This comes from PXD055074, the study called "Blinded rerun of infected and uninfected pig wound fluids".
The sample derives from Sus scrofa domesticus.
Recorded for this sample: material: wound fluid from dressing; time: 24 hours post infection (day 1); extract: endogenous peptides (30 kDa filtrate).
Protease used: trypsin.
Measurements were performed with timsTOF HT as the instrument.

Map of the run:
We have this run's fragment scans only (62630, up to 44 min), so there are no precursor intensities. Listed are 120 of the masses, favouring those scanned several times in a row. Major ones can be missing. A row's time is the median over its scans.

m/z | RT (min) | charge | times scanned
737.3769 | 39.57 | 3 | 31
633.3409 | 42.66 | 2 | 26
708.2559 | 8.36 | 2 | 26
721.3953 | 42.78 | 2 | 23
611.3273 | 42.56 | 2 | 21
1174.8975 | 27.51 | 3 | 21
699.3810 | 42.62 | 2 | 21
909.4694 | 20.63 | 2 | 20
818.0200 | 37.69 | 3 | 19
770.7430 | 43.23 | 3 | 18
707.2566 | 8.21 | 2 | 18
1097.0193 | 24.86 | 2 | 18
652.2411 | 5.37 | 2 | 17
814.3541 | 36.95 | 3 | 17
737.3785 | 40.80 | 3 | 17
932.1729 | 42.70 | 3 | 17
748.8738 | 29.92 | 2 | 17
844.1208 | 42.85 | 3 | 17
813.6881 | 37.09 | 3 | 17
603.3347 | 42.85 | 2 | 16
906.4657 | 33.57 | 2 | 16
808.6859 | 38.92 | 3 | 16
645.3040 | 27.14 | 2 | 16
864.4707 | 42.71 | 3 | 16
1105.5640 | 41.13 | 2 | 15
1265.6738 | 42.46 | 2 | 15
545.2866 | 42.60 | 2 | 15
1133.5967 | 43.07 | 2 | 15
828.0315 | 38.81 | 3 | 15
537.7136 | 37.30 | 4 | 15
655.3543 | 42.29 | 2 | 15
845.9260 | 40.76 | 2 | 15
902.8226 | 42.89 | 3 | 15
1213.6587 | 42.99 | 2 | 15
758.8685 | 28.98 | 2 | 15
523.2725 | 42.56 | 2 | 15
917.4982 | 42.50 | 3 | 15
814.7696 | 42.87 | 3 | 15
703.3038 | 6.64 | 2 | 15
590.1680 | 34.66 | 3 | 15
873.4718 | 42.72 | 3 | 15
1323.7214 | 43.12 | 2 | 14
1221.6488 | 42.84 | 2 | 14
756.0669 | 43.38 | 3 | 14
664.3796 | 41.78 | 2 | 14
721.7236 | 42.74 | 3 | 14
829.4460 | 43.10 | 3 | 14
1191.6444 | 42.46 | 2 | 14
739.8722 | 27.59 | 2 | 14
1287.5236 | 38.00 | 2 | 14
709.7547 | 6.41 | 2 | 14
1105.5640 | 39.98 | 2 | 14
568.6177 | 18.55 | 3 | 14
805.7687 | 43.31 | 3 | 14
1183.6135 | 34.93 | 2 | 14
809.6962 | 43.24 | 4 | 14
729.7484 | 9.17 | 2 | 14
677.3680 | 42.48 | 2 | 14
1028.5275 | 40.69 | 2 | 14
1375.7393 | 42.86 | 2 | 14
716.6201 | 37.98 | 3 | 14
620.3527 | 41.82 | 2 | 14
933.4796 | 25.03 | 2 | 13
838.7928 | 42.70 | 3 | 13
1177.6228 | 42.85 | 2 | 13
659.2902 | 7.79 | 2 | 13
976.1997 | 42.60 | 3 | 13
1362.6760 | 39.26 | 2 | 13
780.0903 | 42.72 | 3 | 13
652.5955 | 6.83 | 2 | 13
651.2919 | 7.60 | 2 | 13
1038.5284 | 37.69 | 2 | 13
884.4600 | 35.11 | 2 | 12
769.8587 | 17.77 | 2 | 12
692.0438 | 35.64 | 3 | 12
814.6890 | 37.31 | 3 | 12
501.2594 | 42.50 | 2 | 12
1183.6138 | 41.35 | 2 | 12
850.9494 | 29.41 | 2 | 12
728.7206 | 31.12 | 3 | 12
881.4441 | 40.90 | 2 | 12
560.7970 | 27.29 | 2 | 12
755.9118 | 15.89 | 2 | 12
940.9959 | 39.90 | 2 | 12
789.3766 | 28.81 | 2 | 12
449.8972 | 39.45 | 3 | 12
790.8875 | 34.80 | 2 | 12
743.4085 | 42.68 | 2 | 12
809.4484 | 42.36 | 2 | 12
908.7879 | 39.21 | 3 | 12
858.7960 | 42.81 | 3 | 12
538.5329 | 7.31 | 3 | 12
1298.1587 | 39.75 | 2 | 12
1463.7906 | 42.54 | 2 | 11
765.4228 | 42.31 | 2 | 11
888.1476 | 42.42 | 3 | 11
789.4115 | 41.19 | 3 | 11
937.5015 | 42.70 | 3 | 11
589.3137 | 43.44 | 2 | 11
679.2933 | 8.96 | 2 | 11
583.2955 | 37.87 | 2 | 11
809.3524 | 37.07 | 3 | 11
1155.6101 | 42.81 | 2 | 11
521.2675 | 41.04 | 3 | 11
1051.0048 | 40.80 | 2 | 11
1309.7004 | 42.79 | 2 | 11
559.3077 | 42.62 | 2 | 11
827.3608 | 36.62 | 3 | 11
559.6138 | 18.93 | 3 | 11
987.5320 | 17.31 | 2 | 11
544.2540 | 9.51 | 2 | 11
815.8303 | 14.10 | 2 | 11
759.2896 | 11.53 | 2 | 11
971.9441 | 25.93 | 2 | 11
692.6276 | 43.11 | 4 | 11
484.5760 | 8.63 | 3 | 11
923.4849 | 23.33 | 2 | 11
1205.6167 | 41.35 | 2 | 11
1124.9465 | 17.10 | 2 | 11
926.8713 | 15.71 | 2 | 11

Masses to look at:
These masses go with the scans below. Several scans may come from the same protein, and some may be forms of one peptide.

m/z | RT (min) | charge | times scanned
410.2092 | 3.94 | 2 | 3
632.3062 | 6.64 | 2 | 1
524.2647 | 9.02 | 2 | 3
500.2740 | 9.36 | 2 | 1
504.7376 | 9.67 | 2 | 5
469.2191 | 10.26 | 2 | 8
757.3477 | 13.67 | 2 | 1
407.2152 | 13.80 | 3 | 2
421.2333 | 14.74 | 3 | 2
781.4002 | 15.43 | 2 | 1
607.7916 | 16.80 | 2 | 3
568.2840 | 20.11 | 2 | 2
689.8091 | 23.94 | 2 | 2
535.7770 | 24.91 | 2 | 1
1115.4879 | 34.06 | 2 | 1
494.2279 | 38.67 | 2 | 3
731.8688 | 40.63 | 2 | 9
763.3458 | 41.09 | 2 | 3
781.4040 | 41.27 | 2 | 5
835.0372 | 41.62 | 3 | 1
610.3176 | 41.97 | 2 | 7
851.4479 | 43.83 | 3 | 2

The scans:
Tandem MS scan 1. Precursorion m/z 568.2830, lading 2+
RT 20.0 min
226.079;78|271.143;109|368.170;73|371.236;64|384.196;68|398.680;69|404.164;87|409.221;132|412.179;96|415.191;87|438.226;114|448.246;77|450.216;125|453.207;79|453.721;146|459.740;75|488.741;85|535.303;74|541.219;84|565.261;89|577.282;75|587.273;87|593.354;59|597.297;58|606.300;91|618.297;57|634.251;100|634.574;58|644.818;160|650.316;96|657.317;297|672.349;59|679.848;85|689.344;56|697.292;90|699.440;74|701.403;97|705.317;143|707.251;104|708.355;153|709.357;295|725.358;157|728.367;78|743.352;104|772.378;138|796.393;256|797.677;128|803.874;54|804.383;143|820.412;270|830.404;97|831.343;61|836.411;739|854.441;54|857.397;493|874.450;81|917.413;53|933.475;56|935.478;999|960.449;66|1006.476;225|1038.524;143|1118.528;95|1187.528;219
Top candidate: AEVQDKGEFL
Posterior probability: 99%
Not ruled out: none
Labelled peaks:
226.079;78 none|271.143;109 none|368.170;73 none|371.236;64 none|384.196;68 none|398.680;69 none|404.164;87 none|409.221;132 none|412.179;96 none|415.191;87 none|438.226;114 none|448.246;77 none|450.216;125 none|453.207;79 none|453.721;146 none|459.740;75 none|488.741;85 none|535.303;74 none|541.219;84 none|565.261;89 none|577.282;75 none|587.273;87 none|593.354;59 none|597.297;58 none|606.300;91 none|618.297;57 none|634.251;100 none|634.574;58 none|644.818;160 none|650.316;96 none|657.317;297 none|672.349;59 none|679.848;85 none|689.344;56 none|697.292;90 none|699.440;74 none|701.403;97 none|705.317;143 none|707.251;104 none|708.355;153 y6|709.357;295 none|725.358;157 none|728.367;78 none|743.352;104 none|772.378;138 none|796.393;256 none|797.677;128 none|803.874;54 none|804.383;143 none|820.412;270 none|830.404;97 none|831.343;61 none|836.411;739 y7|854.441;54 none|857.397;493 b8|874.450;81 none|917.413;53 none|933.475;56 none|935.478;999 y8|960.449;66 none|1006.476;225 none|1038.524;143 none|1118.528;95 none|1187.528;219 none

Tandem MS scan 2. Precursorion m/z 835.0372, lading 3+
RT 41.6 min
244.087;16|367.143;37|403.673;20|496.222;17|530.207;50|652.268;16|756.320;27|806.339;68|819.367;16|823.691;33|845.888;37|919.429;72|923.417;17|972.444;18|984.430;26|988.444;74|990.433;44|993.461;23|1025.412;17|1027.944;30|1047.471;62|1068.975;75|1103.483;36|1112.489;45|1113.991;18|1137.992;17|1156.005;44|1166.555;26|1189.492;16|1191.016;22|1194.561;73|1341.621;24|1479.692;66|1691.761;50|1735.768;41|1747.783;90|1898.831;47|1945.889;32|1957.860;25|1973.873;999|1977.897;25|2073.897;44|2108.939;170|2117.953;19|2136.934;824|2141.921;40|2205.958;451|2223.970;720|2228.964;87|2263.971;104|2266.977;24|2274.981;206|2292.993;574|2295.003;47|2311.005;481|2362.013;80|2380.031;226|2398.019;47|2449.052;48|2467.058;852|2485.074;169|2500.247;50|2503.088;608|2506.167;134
Top candidate: THPGGPGSDLAGFFHPDGPEYSSSS
Posterior probability: 99%
Not ruled out: none
Labelled peaks:
244.087;16 none|367.143;37 y4|403.673;20 b9^2|496.222;17 none|530.207;50 y5|652.268;16 none|756.320;27 none|806.339;68 b9|819.367;16 none|823.691;33 none|845.888;37 b17^2|919.429;72 b10|923.417;17 none|972.444;18 b11-H2O|984.430;26 none|988.444;74 none|990.433;44 none|993.461;23 none|1025.412;17 y10|1027.944;30 none|1047.471;62 b12|1068.975;75 b21^2|1103.483;36 b22-H2O^2|1112.489;45 b22^2|1113.991;18 none|1137.992;17 none|1156.005;44 b23^2|1166.555;26 a13|1189.492;16 none|1191.016;22 none|1194.561;73 b13|1341.621;24 b14|1479.692;66 none|1691.761;50 none|1735.768;41 none|1747.783;90 b18|1898.831;47 none|1945.889;32 a20|1957.860;25 none|1973.873;999 b20|1977.897;25 none|2073.897;44 none|2108.939;170 a21|2117.953;19 none|2136.934;824 b21|2141.921;40 none|2205.958;451 b22-H2O|2223.970;720 b22|2228.964;87 none|2263.971;104 none|2266.977;24 none|2274.981;206 none|2292.993;574 b23-H2O|2295.003;47 none|2311.005;481 b23|2362.013;80 none|2380.031;226 b24-H2O|2398.019;47 b24|2449.052;48 none|2467.058;852 none|2485.074;169 none|2500.247;50 none|2503.088;608 p|2506.167;134 none

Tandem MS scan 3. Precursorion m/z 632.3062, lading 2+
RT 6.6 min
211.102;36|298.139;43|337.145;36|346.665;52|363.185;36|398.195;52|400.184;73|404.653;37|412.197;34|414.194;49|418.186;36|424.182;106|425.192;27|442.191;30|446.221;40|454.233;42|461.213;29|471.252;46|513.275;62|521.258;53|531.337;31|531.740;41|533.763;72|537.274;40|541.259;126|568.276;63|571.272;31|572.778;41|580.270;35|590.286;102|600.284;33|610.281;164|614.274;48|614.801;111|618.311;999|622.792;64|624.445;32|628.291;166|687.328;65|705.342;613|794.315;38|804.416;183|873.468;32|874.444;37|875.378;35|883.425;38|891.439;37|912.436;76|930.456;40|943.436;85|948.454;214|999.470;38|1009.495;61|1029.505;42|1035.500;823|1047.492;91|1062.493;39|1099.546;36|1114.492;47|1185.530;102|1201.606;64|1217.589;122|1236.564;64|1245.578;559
Top candidate: EVSGSVSPGTKSE
Posterior probability: 99%
Not ruled out: none
Labelled peaks:
211.102;36 none|298.139;43 b3-H2O|337.145;36 none|346.665;52 none|363.185;36 y3|398.195;52 none|400.184;73 none|404.653;37 none|412.197;34 none|414.194;49 none|418.186;36 none|424.182;106 none|425.192;27 none|442.191;30 b5-H2O|446.221;40 y9^2|454.233;42 none|461.213;29 none|471.252;46 internal-PGTKS|513.275;62 none|521.258;53 y5|531.337;31 none|531.740;41 none|533.763;72 none|537.274;40 none|541.259;126 b6-H2O|568.276;63 none|571.272;31 none|572.778;41 none|580.270;35 none|590.286;102 none|600.284;33 none|610.281;164 none|614.274;48 none|614.801;111 none|618.311;999 y6|622.792;64 none|624.445;32 none|628.291;166 b7-H2O|687.328;65 y7-H2O|705.342;613 y7|794.315;38 none|804.416;183 y8|873.468;32 none|874.444;37 none|875.378;35 none|883.425;38 b10-H2O|891.439;37 y9|912.436;76 none|930.456;40 y10-H2O|943.436;85 none|948.454;214 y10|999.470;38 none|1009.495;61 none|1029.505;42 b11|1035.500;823 y11|1047.492;91 none|1062.493;39 none|1099.546;36 b12-NH3|1114.492;47 none|1185.530;102 none|1201.606;64 none|1217.589;122 none|1236.564;64 none|1245.578;559 none

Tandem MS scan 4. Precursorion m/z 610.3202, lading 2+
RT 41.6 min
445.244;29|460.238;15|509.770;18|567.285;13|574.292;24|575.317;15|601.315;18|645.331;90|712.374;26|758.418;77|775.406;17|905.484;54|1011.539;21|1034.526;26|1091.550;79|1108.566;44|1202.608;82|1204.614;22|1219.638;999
Top candidate: KGEFLAEGGGVR
Posterior probability: 99%
Not ruled out: none
Labelled peaks:
445.244;29 y5|460.238;15 none|509.770;18 none|567.285;13 none|574.292;24 y6|575.317;15 b5|601.315;18 p-H2O^2|645.331;90 y7|712.374;26 none|758.418;77 y8|775.406;17 b7|905.484;54 y9|1011.539;21 none|1034.526;26 y10|1091.550;79 y11|1108.566;44 none|1202.608;82 none|1204.614;22 none|1219.638;999 p

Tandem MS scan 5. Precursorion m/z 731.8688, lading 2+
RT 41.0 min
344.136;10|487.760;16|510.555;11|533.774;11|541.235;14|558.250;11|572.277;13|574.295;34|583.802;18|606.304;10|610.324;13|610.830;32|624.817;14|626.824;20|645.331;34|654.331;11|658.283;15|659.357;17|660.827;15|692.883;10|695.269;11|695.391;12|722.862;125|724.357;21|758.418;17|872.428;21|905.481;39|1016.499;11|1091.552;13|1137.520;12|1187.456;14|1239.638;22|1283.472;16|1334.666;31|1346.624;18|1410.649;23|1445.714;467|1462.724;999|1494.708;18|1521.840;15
Relative to scan 4, this peptide measures about 243.10 Da heavier. Shared peaks include scan 4's y6, y7, y8, y9 and y11.
Top candidate: QDKGEFLAEGGGVR
Posterior probability: 95%
Not ruled out: none
Labelled peaks:
344.136;10 none|487.760;16 none|510.555;11 none|533.774;11 none|541.235;14 none|558.250;11 b5|572.277;13 none|574.295;34 y6|583.802;18 none|606.304;10 none|610.324;13 y12^2|610.830;32 none|624.817;14 none|626.824;20 none|645.331;34 y7|654.331;11 none|658.283;15 none|659.357;17 none|660.827;15 none|692.883;10 none|695.269;11 none|695.391;12 none|722.862;125 p-H2O^2|724.357;21 none|758.418;17 y8|872.428;21 none|905.481;39 y9|1016.499;11 none|1091.552;13 y11|1137.520;12 none|1187.456;14 none|1239.638;22 none|1283.472;16 none|1334.666;31 y13|1346.624;18 none|1410.649;23 none|1445.714;467 none|1462.724;999 p|1494.708;18 none|1521.840;15 none

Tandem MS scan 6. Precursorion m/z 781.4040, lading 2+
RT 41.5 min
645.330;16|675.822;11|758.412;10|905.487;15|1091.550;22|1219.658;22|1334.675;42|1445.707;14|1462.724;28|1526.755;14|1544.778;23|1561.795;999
Against scan 5, this peptide measures about 99.07 Da heavier. Shared peaks include that scan's y7, y8, y9, y11 and y13.
Top candidate: VQDKGEFLAEGGGVR
Posterior probability: 90%
Not ruled out: none
Labelled peaks:
645.330;16 y7|675.822;11 none|758.412;10 y8|905.487;15 y9|1091.550;22 y11|1219.658;22 y12|1334.675;42 y13|1445.707;14 y14-NH3|1462.724;28 y14|1526.755;14 none|1544.778;23 none|1561.795;999 p

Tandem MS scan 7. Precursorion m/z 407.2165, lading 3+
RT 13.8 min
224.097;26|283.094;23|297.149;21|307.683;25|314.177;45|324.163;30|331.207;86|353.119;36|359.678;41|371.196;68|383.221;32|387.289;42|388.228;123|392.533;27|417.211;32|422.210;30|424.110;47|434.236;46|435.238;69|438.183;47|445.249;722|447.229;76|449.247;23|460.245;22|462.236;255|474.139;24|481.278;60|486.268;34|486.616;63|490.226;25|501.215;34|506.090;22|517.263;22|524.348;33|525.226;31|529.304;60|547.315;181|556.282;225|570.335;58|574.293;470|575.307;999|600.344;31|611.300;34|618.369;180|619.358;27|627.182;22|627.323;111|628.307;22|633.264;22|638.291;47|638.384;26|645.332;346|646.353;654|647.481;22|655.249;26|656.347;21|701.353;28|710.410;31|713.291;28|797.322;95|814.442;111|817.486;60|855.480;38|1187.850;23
The same neutral mass as scan 4, at another charge, but 28 min earlier. The peaks in common include that scan's y5, y6 and y7.
Top candidate: KGEFLAEGGGVR
Posterior probability: 99%
Not ruled out: none
Labelled peaks:
224.097;26 none|283.094;23 none|297.149;21 none|307.683;25 none|314.177;45 y3-NH3|324.163;30 none|331.207;86 y3|353.119;36 none|359.678;41 none|371.196;68 y8-NH3^2|383.221;32 none|387.289;42 none|388.228;123 y4|392.533;27 none|417.211;32 none|422.210;30 none|424.110;47 none|434.236;46 a4|435.238;69 none|438.183;47 none|445.249;722 y5|447.229;76 none|449.247;23 none|460.245;22 none|462.236;255 b4|474.139;24 none|481.278;60 none|486.268;34 none|486.616;63 none|490.226;25 none|501.215;34 none|506.090;22 none|517.263;22 none|524.348;33 none|525.226;31 none|529.304;60 none|547.315;181 none|556.282;225 y6-H2O|570.335;58 none|574.293;470 y6|575.307;999 none|600.344;31 none|611.300;34 none|618.369;180 none|619.358;27 none|627.182;22 none|627.323;111 y7-H2O|628.307;22 y7-NH3|633.264;22 none|638.291;47 none|638.384;26 none|645.332;346 y7|646.353;654 b6|647.481;22 none|655.249;26 none|656.347;21 none|701.353;28 none|710.410;31 none|713.291;28 none|797.322;95 none|814.442;111 none|817.486;60 none|855.480;38 none|1187.850;23 none

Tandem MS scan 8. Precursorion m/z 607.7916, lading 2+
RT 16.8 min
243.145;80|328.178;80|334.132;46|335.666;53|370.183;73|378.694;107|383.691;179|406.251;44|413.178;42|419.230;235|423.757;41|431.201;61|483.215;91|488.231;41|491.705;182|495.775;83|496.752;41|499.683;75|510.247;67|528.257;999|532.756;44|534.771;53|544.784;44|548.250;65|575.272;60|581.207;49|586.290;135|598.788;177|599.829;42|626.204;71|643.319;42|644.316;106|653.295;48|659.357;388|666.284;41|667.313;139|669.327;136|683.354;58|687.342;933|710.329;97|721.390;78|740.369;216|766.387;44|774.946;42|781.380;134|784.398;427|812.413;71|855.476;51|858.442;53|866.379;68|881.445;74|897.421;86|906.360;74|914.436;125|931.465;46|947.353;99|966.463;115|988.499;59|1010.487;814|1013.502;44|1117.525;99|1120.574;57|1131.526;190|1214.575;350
Top candidate: TQARETPPEW
Posterior probability: 99%
Not ruled out: none
Labelled peaks:
243.145;80 none|328.178;80 none|334.132;46 none|335.666;53 b6-NH3^2|370.183;73 none|378.694;107 none|383.691;179 b7-H2O^2|406.251;44 none|413.178;42 y3-H2O|419.230;235 none|423.757;41 none|431.201;61 none|483.215;91 none|488.231;41 none|491.705;182 none|495.775;83 none|496.752;41 none|499.683;75 none|510.247;67 none|528.257;999 none|532.756;44 none|534.771;53 none|544.784;44 none|548.250;65 none|575.272;60 none|581.207;49 none|586.290;135 b5|598.788;177 p-H2O^2|599.829;42 none|626.204;71 none|643.319;42 none|644.316;106 none|653.295;48 none|659.357;388 none|666.284;41 none|667.313;139 none|669.327;136 b6-H2O|683.354;58 none|687.342;933 b6|710.329;97 none|721.390;78 none|740.369;216 none|766.387;44 b7-H2O|774.946;42 none|781.380;134 none|784.398;427 b7|812.413;71 none|855.476;51 none|858.442;53 none|866.379;68 none|881.445;74 b8|897.421;86 y7-NH3|906.360;74 none|914.436;125 y7|931.465;46 none|947.353;99 none|966.463;115 none|988.499;59 none|1010.487;814 b9|1013.502;44 none|1117.525;99 none|1120.574;57 none|1131.526;190 none|1214.575;350 p

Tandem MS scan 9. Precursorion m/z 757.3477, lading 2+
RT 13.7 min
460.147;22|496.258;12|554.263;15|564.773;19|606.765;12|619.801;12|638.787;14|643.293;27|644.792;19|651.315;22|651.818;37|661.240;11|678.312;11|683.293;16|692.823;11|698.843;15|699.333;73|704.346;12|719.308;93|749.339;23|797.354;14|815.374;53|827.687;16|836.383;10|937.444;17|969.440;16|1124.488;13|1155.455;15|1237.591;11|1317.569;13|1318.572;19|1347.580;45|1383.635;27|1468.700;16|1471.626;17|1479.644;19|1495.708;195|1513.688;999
Top candidate: EFDGKTHPGGPGSDL
Posterior probability: 90%
Not ruled out: none
Labelled peaks:
460.147;22 none|496.258;12 none|554.263;15 none|564.773;19 none|606.765;12 none|619.801;12 none|638.787;14 none|643.293;27 none|644.792;19 none|651.315;22 none|651.818;37 none|661.240;11 none|678.312;11 b6|683.293;16 b14-NH3^2|692.823;11 y14^2|698.843;15 none|699.333;73 y8|704.346;12 none|719.308;93 none|749.339;23 none|797.354;14 b7-H2O|815.374;53 b7|827.687;16 none|836.383;10 y9|937.444;17 y10|969.440;16 b9|1124.488;13 none|1155.455;15 none|1237.591;11 y13|1317.569;13 none|1318.572;19 none|1347.580;45 none|1383.635;27 none|1468.700;16 none|1471.626;17 none|1479.644;19 none|1495.708;195 none|1513.688;999 p

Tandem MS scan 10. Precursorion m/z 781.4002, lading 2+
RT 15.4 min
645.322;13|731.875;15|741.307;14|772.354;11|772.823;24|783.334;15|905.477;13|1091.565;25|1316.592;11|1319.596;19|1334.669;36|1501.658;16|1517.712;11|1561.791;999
Same precursor as scan 6, but 26 min earlier. Recurring here: that scan's y7, y9, y11 and y13.
Top candidate: VQDKGEFLAEGGGVR
Posterior probability: 90%
Not ruled out: none
Labelled peaks:
645.322;13 y7|731.875;15 y14^2|741.307;14 none|772.354;11 none|772.823;24 none|783.334;15 none|905.477;13 y9|1091.565;25 y11|1316.592;11 none|1319.596;19 none|1334.669;36 y13|1501.658;16 none|1517.712;11 none|1561.791;999 p

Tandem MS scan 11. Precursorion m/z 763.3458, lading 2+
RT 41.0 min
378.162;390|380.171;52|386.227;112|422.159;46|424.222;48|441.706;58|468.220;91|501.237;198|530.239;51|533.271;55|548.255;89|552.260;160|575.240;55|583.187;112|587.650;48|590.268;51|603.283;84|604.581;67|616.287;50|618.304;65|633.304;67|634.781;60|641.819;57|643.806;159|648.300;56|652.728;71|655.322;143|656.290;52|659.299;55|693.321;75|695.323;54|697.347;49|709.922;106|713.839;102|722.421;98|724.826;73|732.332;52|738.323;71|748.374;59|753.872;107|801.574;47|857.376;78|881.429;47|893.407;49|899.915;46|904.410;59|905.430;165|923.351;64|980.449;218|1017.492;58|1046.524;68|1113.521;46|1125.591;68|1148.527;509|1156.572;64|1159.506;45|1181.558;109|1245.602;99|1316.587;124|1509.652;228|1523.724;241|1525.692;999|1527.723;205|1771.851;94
Top candidate: DETSLSRDPFPDF
Posterior probability: 70%
Not ruled out: none
Labelled peaks:
378.162;390 y3|380.171;52 none|386.227;112 none|422.159;46 none|424.222;48 none|441.706;58 none|468.220;91 none|501.237;198 b9^2|530.239;51 none|533.271;55 none|548.255;89 none|552.260;160 none|575.240;55 none|583.187;112 none|587.650;48 none|590.268;51 none|603.283;84 none|604.581;67 none|616.287;50 none|618.304;65 none|633.304;67 none|634.781;60 none|641.819;57 none|643.806;159 none|648.300;56 none|652.728;71 none|655.322;143 none|656.290;52 none|659.299;55 none|693.321;75 none|695.323;54 none|697.347;49 none|709.922;106 none|713.839;102 none|722.421;98 none|724.826;73 none|732.332;52 none|738.323;71 none|748.374;59 none|753.872;107 none|801.574;47 none|857.376;78 none|881.429;47 none|893.407;49 y7|899.915;46 none|904.410;59 b8|905.430;165 none|923.351;64 none|980.449;218 y8|1017.492;58 none|1046.524;68 none|1113.521;46 none|1125.591;68 none|1148.527;509 b10|1156.572;64 none|1159.506;45 none|1181.558;109 none|1245.602;99 none|1316.587;124 none|1509.652;228 none|1523.724;241 none|1525.692;999 p|1527.723;205 none|1771.851;94 none

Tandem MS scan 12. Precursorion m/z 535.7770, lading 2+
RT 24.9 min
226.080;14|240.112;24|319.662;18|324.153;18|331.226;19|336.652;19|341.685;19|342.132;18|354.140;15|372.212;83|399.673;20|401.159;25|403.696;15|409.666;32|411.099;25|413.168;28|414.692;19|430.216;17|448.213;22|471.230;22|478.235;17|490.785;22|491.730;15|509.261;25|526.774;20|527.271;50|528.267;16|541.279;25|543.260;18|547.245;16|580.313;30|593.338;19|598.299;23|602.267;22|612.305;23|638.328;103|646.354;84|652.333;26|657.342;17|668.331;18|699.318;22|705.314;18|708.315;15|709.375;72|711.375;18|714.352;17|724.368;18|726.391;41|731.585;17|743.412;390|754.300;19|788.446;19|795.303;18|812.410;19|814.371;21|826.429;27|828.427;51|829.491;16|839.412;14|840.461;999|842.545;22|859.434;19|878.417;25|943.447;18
Top candidate: none found

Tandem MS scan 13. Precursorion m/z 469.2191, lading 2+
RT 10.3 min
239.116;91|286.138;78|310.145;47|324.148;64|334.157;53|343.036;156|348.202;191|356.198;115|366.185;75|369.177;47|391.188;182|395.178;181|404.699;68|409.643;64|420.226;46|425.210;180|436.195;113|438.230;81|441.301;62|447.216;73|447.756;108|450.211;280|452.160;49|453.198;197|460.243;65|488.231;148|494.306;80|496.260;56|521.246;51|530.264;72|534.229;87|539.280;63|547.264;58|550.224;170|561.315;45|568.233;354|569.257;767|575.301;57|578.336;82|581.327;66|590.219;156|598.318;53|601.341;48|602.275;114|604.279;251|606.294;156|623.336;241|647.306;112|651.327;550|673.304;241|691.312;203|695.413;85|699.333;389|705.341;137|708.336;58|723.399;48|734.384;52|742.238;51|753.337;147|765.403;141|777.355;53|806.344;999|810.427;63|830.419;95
Top candidate: THPGGPGSDL
Posterior probability: 99%
Not ruled out: none
Labelled peaks:
239.116;91 b2|286.138;78 none|310.145;47 none|324.148;64 none|334.157;53 y3|343.036;156 none|348.202;191 none|356.198;115 none|366.185;75 none|369.177;47 none|391.188;182 y4|395.178;181 none|404.699;68 none|409.643;64 none|420.226;46 none|425.210;180 none|436.195;113 none|438.230;81 none|441.301;62 none|447.216;73 none|447.756;108 none|450.211;280 b5|452.160;49 none|453.198;197 none|460.243;65 none|488.231;148 y5|494.306;80 none|496.260;56 none|521.246;51 none|530.264;72 none|534.229;87 none|539.280;63 none|547.264;58 b6|550.224;170 none|561.315;45 none|568.233;354 none|569.257;767 none|575.301;57 none|578.336;82 none|581.327;66 none|590.219;156 none|598.318;53 none|601.341;48 none|602.275;114 y7|604.279;251 b7|606.294;156 none|623.336;241 none|647.306;112 none|651.327;550 none|673.304;241 b8-H2O|691.312;203 b8|695.413;85 none|699.333;389 y8|705.341;137 none|708.336;58 none|723.399;48 none|734.384;52 none|742.238;51 none|753.337;147 none|765.403;141 none|777.355;53 none|806.344;999 b9|810.427;63 none|830.419;95 none

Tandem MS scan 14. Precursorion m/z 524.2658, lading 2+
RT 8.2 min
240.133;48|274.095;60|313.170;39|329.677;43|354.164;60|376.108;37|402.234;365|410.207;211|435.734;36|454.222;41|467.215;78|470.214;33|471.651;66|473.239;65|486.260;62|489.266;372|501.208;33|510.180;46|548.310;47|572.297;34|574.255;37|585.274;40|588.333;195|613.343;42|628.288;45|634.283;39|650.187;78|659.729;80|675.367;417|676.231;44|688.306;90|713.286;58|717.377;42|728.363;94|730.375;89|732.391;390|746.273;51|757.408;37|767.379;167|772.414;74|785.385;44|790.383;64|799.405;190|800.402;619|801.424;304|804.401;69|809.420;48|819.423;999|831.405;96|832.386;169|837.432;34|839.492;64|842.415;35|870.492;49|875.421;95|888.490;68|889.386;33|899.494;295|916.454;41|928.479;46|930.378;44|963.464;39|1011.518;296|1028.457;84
Relative to scan 3, this peptide measures about 216.08 Da lighter. Moved by the same mass: scan 3's y6 to 402.23 (y4 here), y7 to 489.27 (y5 here), y8 to 588.33 (y6 here), y9 to 675.37 (y7 here), y11 to 819.42 (y9 here).
Top candidate: EVSGSVSPGTK
Posterior probability: 99%
Not ruled out: none
Labelled peaks:
240.133;48 none|274.095;60 none|313.170;39 none|329.677;43 y7-NH3^2|354.164;60 none|376.108;37 none|402.234;365 y4|410.207;211 y9^2|435.734;36 none|454.222;41 none|467.215;78 none|470.214;33 none|471.651;66 none|473.239;65 none|486.260;62 none|489.266;372 y5|501.208;33 none|510.180;46 none|548.310;47 none|572.297;34 none|574.255;37 none|585.274;40 none|588.333;195 y6|613.343;42 none|628.288;45 b7-H2O|634.283;39 none|650.187;78 none|659.729;80 none|675.367;417 y7|676.231;44 none|688.306;90 none|713.286;58 none|717.377;42 none|728.363;94 none|730.375;89 none|732.391;390 y8|746.273;51 none|757.408;37 none|767.379;167 none|772.414;74 none|785.385;44 none|790.383;64 none|799.405;190 none|800.402;619 none|801.424;304 none|804.401;69 none|809.420;48 none|819.423;999 y9|831.405;96 none|832.386;169 none|837.432;34 none|839.492;64 none|842.415;35 none|870.492;49 none|875.421;95 none|888.490;68 none|889.386;33 none|899.494;295 none|916.454;41 none|928.479;46 none|930.378;44 none|963.464;39 none|1011.518;296 none|1028.457;84 none

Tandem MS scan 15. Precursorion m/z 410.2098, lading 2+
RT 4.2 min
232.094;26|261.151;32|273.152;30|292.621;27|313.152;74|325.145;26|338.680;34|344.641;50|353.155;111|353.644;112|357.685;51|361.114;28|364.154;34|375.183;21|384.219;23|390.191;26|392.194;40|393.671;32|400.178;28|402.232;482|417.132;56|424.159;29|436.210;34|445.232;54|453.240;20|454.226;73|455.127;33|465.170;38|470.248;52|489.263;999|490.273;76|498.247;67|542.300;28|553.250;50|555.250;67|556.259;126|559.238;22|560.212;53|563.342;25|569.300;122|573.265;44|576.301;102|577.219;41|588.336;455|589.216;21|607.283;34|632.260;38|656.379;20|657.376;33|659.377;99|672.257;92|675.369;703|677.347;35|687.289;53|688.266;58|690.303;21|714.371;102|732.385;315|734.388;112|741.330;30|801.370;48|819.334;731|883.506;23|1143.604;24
Compared with scan 14, the neutral mass is about 228.11 Da lighter. The peaks in common include that scan's y4, y5, y6, y7 and y8.
Top candidate: SGSVSPGTK
Posterior probability: 99%
Not ruled out: none
Labelled peaks:
232.094;26 b3|261.151;32 none|273.152;30 none|292.621;27 none|313.152;74 b4-H2O|325.145;26 none|338.680;34 none|344.641;50 none|353.155;111 none|353.644;112 none|357.685;51 none|361.114;28 none|364.154;34 none|375.183;21 none|384.219;23 y4-H2O|390.191;26 none|392.194;40 none|393.671;32 none|400.178;28 b5-H2O|402.232;482 y4|417.132;56 none|424.159;29 none|436.210;34 none|445.232;54 none|453.240;20 none|454.226;73 none|455.127;33 none|465.170;38 none|470.248;52 none|489.263;999 y5|490.273;76 none|498.247;67 none|542.300;28 none|553.250;50 none|555.250;67 none|556.259;126 none|559.238;22 none|560.212;53 none|563.342;25 none|569.300;122 none|573.265;44 none|576.301;102 none|577.219;41 none|588.336;455 y6|589.216;21 none|607.283;34 none|632.260;38 none|656.379;20 none|657.376;33 none|659.377;99 none|672.257;92 none|675.369;703 y7|677.347;35 none|687.289;53 none|688.266;58 none|690.303;21 none|714.371;102 y8-H2O|732.385;315 y8|734.388;112 none|741.330;30 none|801.370;48 none|819.334;731 none|883.506;23 none|1143.604;24 none

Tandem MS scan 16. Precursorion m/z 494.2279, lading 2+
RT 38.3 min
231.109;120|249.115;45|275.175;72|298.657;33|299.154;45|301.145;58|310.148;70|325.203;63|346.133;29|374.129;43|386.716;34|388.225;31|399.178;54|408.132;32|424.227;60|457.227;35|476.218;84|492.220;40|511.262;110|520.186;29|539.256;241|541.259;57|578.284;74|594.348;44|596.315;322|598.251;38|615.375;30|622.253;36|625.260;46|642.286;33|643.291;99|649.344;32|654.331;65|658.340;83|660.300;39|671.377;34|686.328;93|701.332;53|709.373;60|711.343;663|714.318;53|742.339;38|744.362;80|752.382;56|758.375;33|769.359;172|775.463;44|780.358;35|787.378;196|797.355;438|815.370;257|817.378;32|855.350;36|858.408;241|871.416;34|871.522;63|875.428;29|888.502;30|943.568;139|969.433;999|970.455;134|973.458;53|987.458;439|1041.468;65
Against scan 9, this peptide measures about 526.24 Da lighter. Shared peaks include that scan's b7. Shifted by that mass: scan 9's y9 to 310.15 (y3 here), y13 to 711.34 (y7 here).
Top candidate: EFDGKTHPG
Posterior probability: 99%
Not ruled out: none
Labelled peaks:
231.109;120 none|249.115;45 none|275.175;72 none|298.657;33 y6^2|299.154;45 none|301.145;58 none|310.148;70 y3|325.203;63 none|346.133;29 none|374.129;43 b3-H2O|386.716;34 none|388.225;31 none|399.178;54 b7-H2O^2|408.132;32 none|424.227;60 internal-GKTH|457.227;35 none|476.218;84 none|492.220;40 none|511.262;110 none|520.186;29 none|539.256;241 none|541.259;57 none|578.284;74 none|594.348;44 none|596.315;322 y6|598.251;38 none|615.375;30 none|622.253;36 none|625.260;46 none|642.286;33 none|643.291;99 none|649.344;32 none|654.331;65 none|658.340;83 none|660.300;39 b6-H2O|671.377;34 none|686.328;93 none|701.332;53 none|709.373;60 none|711.343;663 y7|714.318;53 none|742.339;38 none|744.362;80 none|752.382;56 none|758.375;33 none|769.359;172 none|775.463;44 none|780.358;35 none|787.378;196 none|797.355;438 b7-H2O|815.370;257 b7|817.378;32 none|855.350;36 none|858.408;241 y8|871.416;34 none|871.522;63 none|875.428;29 none|888.502;30 none|943.568;139 none|969.433;999 none|970.455;134 none|973.458;53 none|987.458;439 p|1041.468;65 none

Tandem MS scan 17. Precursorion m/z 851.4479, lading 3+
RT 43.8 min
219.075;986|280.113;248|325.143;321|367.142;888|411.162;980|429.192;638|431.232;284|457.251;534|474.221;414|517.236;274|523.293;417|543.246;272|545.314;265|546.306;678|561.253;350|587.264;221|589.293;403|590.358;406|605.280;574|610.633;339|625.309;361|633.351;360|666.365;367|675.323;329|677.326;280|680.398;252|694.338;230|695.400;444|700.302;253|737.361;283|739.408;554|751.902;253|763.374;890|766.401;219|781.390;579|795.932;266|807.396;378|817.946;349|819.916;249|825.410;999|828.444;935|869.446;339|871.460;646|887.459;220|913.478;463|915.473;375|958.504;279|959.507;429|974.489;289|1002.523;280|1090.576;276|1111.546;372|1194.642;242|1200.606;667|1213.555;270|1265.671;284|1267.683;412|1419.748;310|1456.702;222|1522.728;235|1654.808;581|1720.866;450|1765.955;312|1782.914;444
Top candidate: GHQRVVTLAQHISEVITQDYTR isolated at M+1
Posterior probability: 50%
Not ruled out: none
Labelled peaks:
219.075;986 none|280.113;248 none|325.143;321 none|367.142;888 none|411.162;980 none|429.192;638 none|431.232;284 none|457.251;534 none|474.221;414 none|517.236;274 none|523.293;417 none|543.246;272 none|545.314;265 none|546.306;678 none|561.253;350 none|587.264;221 none|589.293;403 none|590.358;406 none|605.280;574 none|610.633;339 none|625.309;361 none|633.351;360 none|666.365;367 none|675.323;329 none|677.326;280 none|680.398;252 none|694.338;230 none|695.400;444 none|700.302;253 none|737.361;283 none|739.408;554 none|751.902;253 none|763.374;890 none|766.401;219 none|781.390;579 none|795.932;266 none|807.396;378 none|817.946;349 none|819.916;249 none|825.410;999 none|828.444;935 b15^2|869.446;339 none|871.460;646 none|887.459;220 y15^2|913.478;463 none|915.473;375 none|958.504;279 none|959.507;429 none|974.489;289 none|1002.523;280 none|1090.576;276 none|1111.546;372 none|1194.642;242 none|1200.606;667 none|1213.555;270 none|1265.671;284 none|1267.683;412 none|1419.748;310 none|1456.702;222 none|1522.728;235 none|1654.808;581 none|1720.866;450 none|1765.955;312 none|1782.914;444 none

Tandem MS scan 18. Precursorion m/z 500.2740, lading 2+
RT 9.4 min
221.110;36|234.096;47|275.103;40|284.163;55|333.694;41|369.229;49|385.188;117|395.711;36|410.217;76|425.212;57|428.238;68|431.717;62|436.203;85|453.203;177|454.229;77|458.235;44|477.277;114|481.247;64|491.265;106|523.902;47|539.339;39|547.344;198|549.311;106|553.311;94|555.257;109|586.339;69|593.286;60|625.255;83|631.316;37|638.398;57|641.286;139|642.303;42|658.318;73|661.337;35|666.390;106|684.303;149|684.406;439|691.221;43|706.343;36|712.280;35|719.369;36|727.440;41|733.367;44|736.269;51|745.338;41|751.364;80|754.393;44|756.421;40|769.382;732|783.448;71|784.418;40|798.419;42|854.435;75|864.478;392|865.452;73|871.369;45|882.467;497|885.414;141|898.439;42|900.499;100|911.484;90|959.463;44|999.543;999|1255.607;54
Top candidate: SEVHTSKLV
Posterior probability: 99%
Not ruled out: none
Labelled peaks:
221.110;36 none|234.096;47 none|275.103;40 none|284.163;55 none|333.694;41 y6-H2O^2|369.229;49 none|385.188;117 none|395.711;36 none|410.217;76 none|425.212;57 a4|428.238;68 none|431.717;62 none|436.203;85 none|453.203;177 b4|454.229;77 none|458.235;44 none|477.277;114 none|481.247;64 none|491.265;106 p-H2O^2|523.902;47 none|539.339;39 none|547.344;198 y5|549.311;106 none|553.311;94 none|555.257;109 none|586.339;69 none|593.286;60 none|625.255;83 none|631.316;37 none|638.398;57 none|641.286;139 b6|642.303;42 none|658.318;73 none|661.337;35 none|666.390;106 y6-H2O|684.303;149 none|684.406;439 y6|691.221;43 none|706.343;36 none|712.280;35 none|719.369;36 none|727.440;41 none|733.367;44 none|736.269;51 none|745.338;41 none|751.364;80 b7-H2O|754.393;44 none|756.421;40 none|769.382;732 b7|783.448;71 none|784.418;40 none|798.419;42 none|854.435;75 none|864.478;392 none|865.452;73 none|871.369;45 none|882.467;497 b8|885.414;141 none|898.439;42 none|900.499;100 none|911.484;90 none|959.463;44 none|999.543;999 p|1255.607;54 none

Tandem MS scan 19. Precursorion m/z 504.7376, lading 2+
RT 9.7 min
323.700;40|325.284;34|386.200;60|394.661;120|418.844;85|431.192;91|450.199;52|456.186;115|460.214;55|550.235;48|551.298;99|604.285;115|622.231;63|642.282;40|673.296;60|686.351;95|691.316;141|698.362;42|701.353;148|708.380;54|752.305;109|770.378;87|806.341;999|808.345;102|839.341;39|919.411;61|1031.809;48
Compared with scan 13, this peptide measures about 71.04 Da heavier. The peaks in common include that scan's b7, b8 and b9. Shifted by that mass: that scan's y8 to 770.38 (y9 here).
Top candidate: THPGGPGSDLA
Posterior probability: 99%
Not ruled out: none
Labelled peaks:
323.700;40 none|325.284;34 none|386.200;60 none|394.661;120 none|418.844;85 none|431.192;91 none|450.199;52 none|456.186;115 none|460.214;55 b10^2|550.235;48 none|551.298;99 none|604.285;115 b7|622.231;63 none|642.282;40 none|673.296;60 b8-H2O|686.351;95 none|691.316;141 b8|698.362;42 none|701.353;148 none|708.380;54 none|752.305;109 none|770.378;87 y9|806.341;999 b9|808.345;102 none|839.341;39 none|919.411;61 b10|1031.809;48 none

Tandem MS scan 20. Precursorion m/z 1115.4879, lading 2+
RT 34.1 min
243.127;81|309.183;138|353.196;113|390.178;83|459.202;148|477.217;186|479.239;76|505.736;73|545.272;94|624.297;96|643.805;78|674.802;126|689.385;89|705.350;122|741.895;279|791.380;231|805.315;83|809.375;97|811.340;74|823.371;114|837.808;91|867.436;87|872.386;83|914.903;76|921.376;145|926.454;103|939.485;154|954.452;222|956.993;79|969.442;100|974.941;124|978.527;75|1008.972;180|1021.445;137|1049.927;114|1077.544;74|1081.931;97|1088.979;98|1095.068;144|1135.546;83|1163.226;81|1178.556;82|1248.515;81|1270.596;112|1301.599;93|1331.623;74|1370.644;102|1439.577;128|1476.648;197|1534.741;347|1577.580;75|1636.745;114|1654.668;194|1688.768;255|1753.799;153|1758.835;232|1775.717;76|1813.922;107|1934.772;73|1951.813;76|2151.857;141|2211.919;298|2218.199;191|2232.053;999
Top candidate: GDFSNANNNDNIYSQVSEEL
Posterior probability: 60%
Not ruled out: none
Labelled peaks:
243.127;81 none|309.183;138 none|353.196;113 none|390.178;83 none|459.202;148 y4-H2O|477.217;186 y4|479.239;76 none|505.736;73 none|545.272;94 none|624.297;96 none|643.805;78 none|674.802;126 none|689.385;89 none|705.350;122 none|741.895;279 none|791.380;231 y7|805.315;83 none|809.375;97 none|811.340;74 none|823.371;114 none|837.808;91 none|867.436;87 none|872.386;83 none|914.903;76 none|921.376;145 none|926.454;103 none|939.485;154 none|954.452;222 none|956.993;79 none|969.442;100 none|974.941;124 none|978.527;75 none|1008.972;180 none|1021.445;137 none|1049.927;114 none|1077.544;74 none|1081.931;97 none|1088.979;98 none|1095.068;144 none|1135.546;83 none|1163.226;81 none|1178.556;82 none|1248.515;81 none|1270.596;112 none|1301.599;93 none|1331.623;74 none|1370.644;102 none|1439.577;128 b13|1476.648;197 none|1534.741;347 none|1577.580;75 none|1636.745;114 none|1654.668;194 b15|1688.768;255 none|1753.799;153 none|1758.835;232 none|1775.717;76 none|1813.922;107 none|1934.772;73 none|1951.813;76 b18-H2O|2151.857;141 none|2211.919;298 none|2218.199;191 none|2232.053;999 none

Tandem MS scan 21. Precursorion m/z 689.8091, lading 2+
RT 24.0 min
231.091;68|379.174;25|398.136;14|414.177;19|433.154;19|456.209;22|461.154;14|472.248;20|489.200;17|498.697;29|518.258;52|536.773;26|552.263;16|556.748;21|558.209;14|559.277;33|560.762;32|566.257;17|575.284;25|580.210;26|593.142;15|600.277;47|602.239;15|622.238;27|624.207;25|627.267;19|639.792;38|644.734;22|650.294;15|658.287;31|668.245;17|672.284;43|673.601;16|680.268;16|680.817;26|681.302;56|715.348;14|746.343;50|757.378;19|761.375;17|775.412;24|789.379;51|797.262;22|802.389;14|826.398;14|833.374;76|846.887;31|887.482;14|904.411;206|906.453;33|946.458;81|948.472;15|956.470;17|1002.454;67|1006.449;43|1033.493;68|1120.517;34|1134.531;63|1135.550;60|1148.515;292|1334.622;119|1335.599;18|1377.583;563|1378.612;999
Top candidate: DETSLSRDPFPD
Posterior probability: 99%
Not ruled out: none
Labelled peaks:
231.091;68 none|379.174;25 none|398.136;14 none|414.177;19 none|433.154;19 b4|456.209;22 none|461.154;14 none|472.248;20 internal-LSRD|489.200;17 none|498.697;29 none|518.258;52 none|536.773;26 none|552.263;16 none|556.748;21 none|558.209;14 none|559.277;33 none|560.762;32 none|566.257;17 none|575.284;25 none|580.210;26 none|593.142;15 none|600.277;47 none|602.239;15 none|622.238;27 none|624.207;25 none|627.267;19 none|639.792;38 none|644.734;22 none|650.294;15 none|658.287;31 none|668.245;17 none|672.284;43 none|673.601;16 none|680.268;16 none|680.817;26 none|681.302;56 none|715.348;14 none|746.343;50 y6|757.378;19 none|761.375;17 none|775.412;24 none|789.379;51 none|797.262;22 none|802.389;14 none|826.398;14 none|833.374;76 y7|846.887;31 none|887.482;14 none|904.411;206 none|906.453;33 none|946.458;81 y8|948.472;15 none|956.470;17 none|1002.454;67 none|1006.449;43 none|1033.493;68 y9|1120.517;34 a10|1134.531;63 y10|1135.550;60 none|1148.515;292 b10|1334.622;119 none|1335.599;18 none|1377.583;563 none|1378.612;999 p

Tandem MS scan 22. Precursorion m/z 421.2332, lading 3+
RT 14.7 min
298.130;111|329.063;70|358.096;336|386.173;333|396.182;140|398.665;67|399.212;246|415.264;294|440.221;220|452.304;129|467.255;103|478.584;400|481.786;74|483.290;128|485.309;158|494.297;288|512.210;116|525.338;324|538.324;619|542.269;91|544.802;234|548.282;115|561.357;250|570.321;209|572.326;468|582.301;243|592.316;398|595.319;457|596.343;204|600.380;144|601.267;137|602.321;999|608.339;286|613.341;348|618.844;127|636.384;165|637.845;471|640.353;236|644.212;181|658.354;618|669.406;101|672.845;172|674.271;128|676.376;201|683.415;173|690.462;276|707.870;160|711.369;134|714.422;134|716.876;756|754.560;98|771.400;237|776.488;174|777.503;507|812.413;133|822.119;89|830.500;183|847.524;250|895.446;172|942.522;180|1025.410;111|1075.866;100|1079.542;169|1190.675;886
Top candidate: GTSLGSVPGGSITK isolated at M+1
Posterior probability: 30%
Not ruled out: ADDLASKTVTLK (15%)
The evidence is split between these peptides.
Labelled peaks (best match):
298.130;111 none|329.063;70 none|358.096;336 none|386.173;333 none|396.182;140 none|398.665;67 none|399.212;246 none|415.264;294 none|440.221;220 none|452.304;129 none|467.255;103 none|478.584;400 none|481.786;74 none|483.290;128 none|485.309;158 none|494.297;288 none|512.210;116 none|525.338;324 none|538.324;619 none|542.269;91 none|544.802;234 none|548.282;115 none|561.357;250 none|570.321;209 none|572.326;468 none|582.301;243 none|592.316;398 none|595.319;457 none|596.343;204 none|600.380;144 none|601.267;137 none|602.321;999 b7|608.339;286 none|613.341;348 none|618.844;127 none|636.384;165 none|637.845;471 none|640.353;236 none|644.212;181 none|658.354;618 none|669.406;101 none|672.845;172 none|674.271;128 none|676.376;201 none|683.415;173 none|690.462;276 none|707.870;160 none|711.369;134 none|714.422;134 none|716.876;756 none|754.560;98 none|771.400;237 none|776.488;174 none|777.503;507 none|812.413;133 none|822.119;89 none|830.500;183 none|847.524;250 none|895.446;172 none|942.522;180 none|1025.410;111 none|1075.866;100 none|1079.542;169 none|1190.675;886 none

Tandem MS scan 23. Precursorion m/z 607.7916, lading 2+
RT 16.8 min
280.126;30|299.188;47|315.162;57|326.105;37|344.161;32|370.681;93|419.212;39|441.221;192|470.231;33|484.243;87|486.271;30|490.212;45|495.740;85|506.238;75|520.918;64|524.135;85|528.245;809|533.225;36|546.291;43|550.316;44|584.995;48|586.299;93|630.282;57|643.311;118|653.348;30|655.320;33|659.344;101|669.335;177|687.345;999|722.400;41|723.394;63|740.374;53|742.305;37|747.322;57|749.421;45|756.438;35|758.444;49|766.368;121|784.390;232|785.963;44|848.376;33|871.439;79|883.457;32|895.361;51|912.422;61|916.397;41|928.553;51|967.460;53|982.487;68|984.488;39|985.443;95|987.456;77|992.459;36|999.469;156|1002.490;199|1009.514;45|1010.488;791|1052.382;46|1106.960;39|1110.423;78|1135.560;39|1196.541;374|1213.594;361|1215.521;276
Same precursor as scan 8 and at about the same time. Recurring here: that scan's b5, b6, b7 and b9.
Top candidate: TQARETPPEW
Posterior probability: 95%
Not ruled out: none
Labelled peaks:
280.126;30 none|299.188;47 none|315.162;57 none|326.105;37 none|344.161;32 none|370.681;93 none|419.212;39 none|441.221;192 b8^2|470.231;33 none|484.243;87 y8-H2O^2|486.271;30 none|490.212;45 none|495.740;85 none|506.238;75 none|520.918;64 none|524.135;85 none|528.245;809 y4|533.225;36 none|546.291;43 none|550.316;44 none|584.995;48 none|586.299;93 b5|630.282;57 none|643.311;118 none|653.348;30 none|655.320;33 none|659.344;101 a6|669.335;177 b6-H2O|687.345;999 b6|722.400;41 none|723.394;63 none|740.374;53 none|742.305;37 none|747.322;57 none|749.421;45 none|756.438;35 none|758.444;49 none|766.368;121 none|784.390;232 b7|785.963;44 none|848.376;33 none|871.439;79 none|883.457;32 none|895.361;51 none|912.422;61 none|916.397;41 none|928.553;51 none|967.460;53 y8-H2O|982.487;68 none|984.488;39 none|985.443;95 none|987.456;77 none|992.459;36 none|999.469;156 none|1002.490;199 none|1009.514;45 none|1010.488;791 b9|1052.382;46 none|1106.960;39 none|1110.423;78 none|1135.560;39 none|1196.541;374 none|1213.594;361 none|1215.521;276 none

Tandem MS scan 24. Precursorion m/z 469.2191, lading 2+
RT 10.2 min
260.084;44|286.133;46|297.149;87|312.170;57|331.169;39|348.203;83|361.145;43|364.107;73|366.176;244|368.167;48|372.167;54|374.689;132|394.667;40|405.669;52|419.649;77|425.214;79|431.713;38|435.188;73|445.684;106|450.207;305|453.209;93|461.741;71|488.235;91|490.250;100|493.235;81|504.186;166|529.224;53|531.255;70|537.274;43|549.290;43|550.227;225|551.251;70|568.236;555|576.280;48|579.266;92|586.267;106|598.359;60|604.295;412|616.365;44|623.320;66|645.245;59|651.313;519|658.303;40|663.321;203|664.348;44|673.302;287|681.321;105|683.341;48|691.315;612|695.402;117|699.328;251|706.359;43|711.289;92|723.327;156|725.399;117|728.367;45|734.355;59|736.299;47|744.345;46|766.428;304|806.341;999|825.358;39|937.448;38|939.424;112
Same precursor as scan 13 and at about the same time. Recurring here: that scan's b5, b8, b9, y5 and y8.
Top candidate: THPGGPGSDL
Posterior probability: 99%
Not ruled out: none
Labelled peaks:
260.084;44 none|286.133;46 none|297.149;87 none|312.170;57 none|331.169;39 none|348.203;83 none|361.145;43 none|364.107;73 none|366.176;244 internal-PGGPG|368.167;48 none|372.167;54 none|374.689;132 none|394.667;40 b9-H2O^2|405.669;52 none|419.649;77 none|425.214;79 none|431.713;38 none|435.188;73 none|445.684;106 none|450.207;305 b5|453.209;93 internal-PGGPGS|461.741;71 none|488.235;91 y5|490.250;100 none|493.235;81 none|504.186;166 none|529.224;53 none|531.255;70 none|537.274;43 none|549.290;43 none|550.227;225 none|551.251;70 none|568.236;555 none|576.280;48 none|579.266;92 none|586.267;106 b7-H2O|598.359;60 none|604.295;412 none|616.365;44 none|623.320;66 none|645.245;59 none|651.313;519 none|658.303;40 none|663.321;203 a8|664.348;44 none|673.302;287 b8-H2O|681.321;105 y8-H2O|683.341;48 none|691.315;612 b8|695.402;117 none|699.328;251 y8|706.359;43 none|711.289;92 none|723.327;156 none|725.399;117 none|728.367;45 none|734.355;59 none|736.299;47 none|744.345;46 none|766.428;304 none|806.341;999 b9|825.358;39 none|937.448;38 none|939.424;112 none

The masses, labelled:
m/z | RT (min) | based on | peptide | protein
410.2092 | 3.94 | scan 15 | SGSVSPGTK | Fibrinogen alpha chain (A0A8D1JIP8)
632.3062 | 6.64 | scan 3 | EVSGSVSPGTKSE | Fibrinogen alpha chain (A0A8D1JIP8)
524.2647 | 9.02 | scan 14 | EVSGSVSPGTK | Fibrinogen alpha chain (A0A8D1JIP8)
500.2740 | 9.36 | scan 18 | SEVHTSKLV | Fibrinogen alpha chain (A0A8D1JIP8)
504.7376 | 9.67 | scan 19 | THPGGPGSDLA | Fibrinogen alpha chain (A0A8D1JIP8)
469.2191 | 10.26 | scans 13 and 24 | THPGGPGSDL | Fibrinogen alpha chain (A0A8D1JIP8)
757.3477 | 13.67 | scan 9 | EFDGKTHPGGPGSDL | Fibrinogen alpha chain (A0A8D1JIP8)
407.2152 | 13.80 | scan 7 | KGEFLAEGGGVR | Fibrinogen alpha chain (A0A8D1JIP8)
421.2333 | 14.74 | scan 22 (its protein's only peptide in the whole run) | GTSLGSVPGGSITK isolated at M+1 (only a guess) | Nuclear receptor corepressor 2 (A0A481CYV9), if the peptide is right (rests on one peptide)
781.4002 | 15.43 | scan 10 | VQDKGEFLAEGGGVR | Fibrinogen alpha chain (A0A8D1JIP8)
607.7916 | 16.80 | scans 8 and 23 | TQARETPPEW | Fibrinogen alpha chain (A0A8D1JIP8)
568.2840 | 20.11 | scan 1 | AEVQDKGEFL | Fibrinogen alpha chain (A0A8D1JIP8)
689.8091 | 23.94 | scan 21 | DETSLSRDPFPD | Fibrinogen alpha chain (A0A8D1JIP8)
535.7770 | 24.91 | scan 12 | unknown | -
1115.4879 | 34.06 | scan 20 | GDFSNANNNDNIYSQVSEEL (uncertain) | Fibrinogen alpha chain (A0A8D1JIP8), if the peptide is right
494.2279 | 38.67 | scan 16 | EFDGKTHPG | Fibrinogen alpha chain (A0A8D1JIP8)
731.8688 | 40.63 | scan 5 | QDKGEFLAEGGGVR | Fibrinogen alpha chain (A0A8D1JIP8)
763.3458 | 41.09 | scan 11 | DETSLSRDPFPDF (uncertain) | Fibrinogen alpha chain (A0A8D1JIP8), if the peptide is right
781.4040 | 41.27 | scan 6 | VQDKGEFLAEGGGVR | Fibrinogen alpha chain (A0A8D1JIP8)
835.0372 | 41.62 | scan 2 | THPGGPGSDLAGFFHPDGPEYSSSS | Fibrinogen alpha chain (A0A8D1JIP8)
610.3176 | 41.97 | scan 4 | KGEFLAEGGGVR | Fibrinogen alpha chain (A0A8D1JIP8)
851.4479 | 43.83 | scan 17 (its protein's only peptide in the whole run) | GHQRVVTLAQHISEVITQDYTR isolated at M+1 (only a guess) | Nuclear receptor corepressor 2 (A0A481CYV9), if the peptide is right (rests on one peptide)

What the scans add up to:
- Scans 1, 2, 3, 4, 5, 6, 7, 8, 9, 10, 13, 14, 15, 16, 18, 19, 21, 23 and 24: 15 peptides of Fibrinogen alpha chain (A0A8D1JIP8). These scans cover residues 20-36, 240-249, 480-499, 582-593 and 601-630 of its 923 residues. Scans 11 and 20 may belong here too.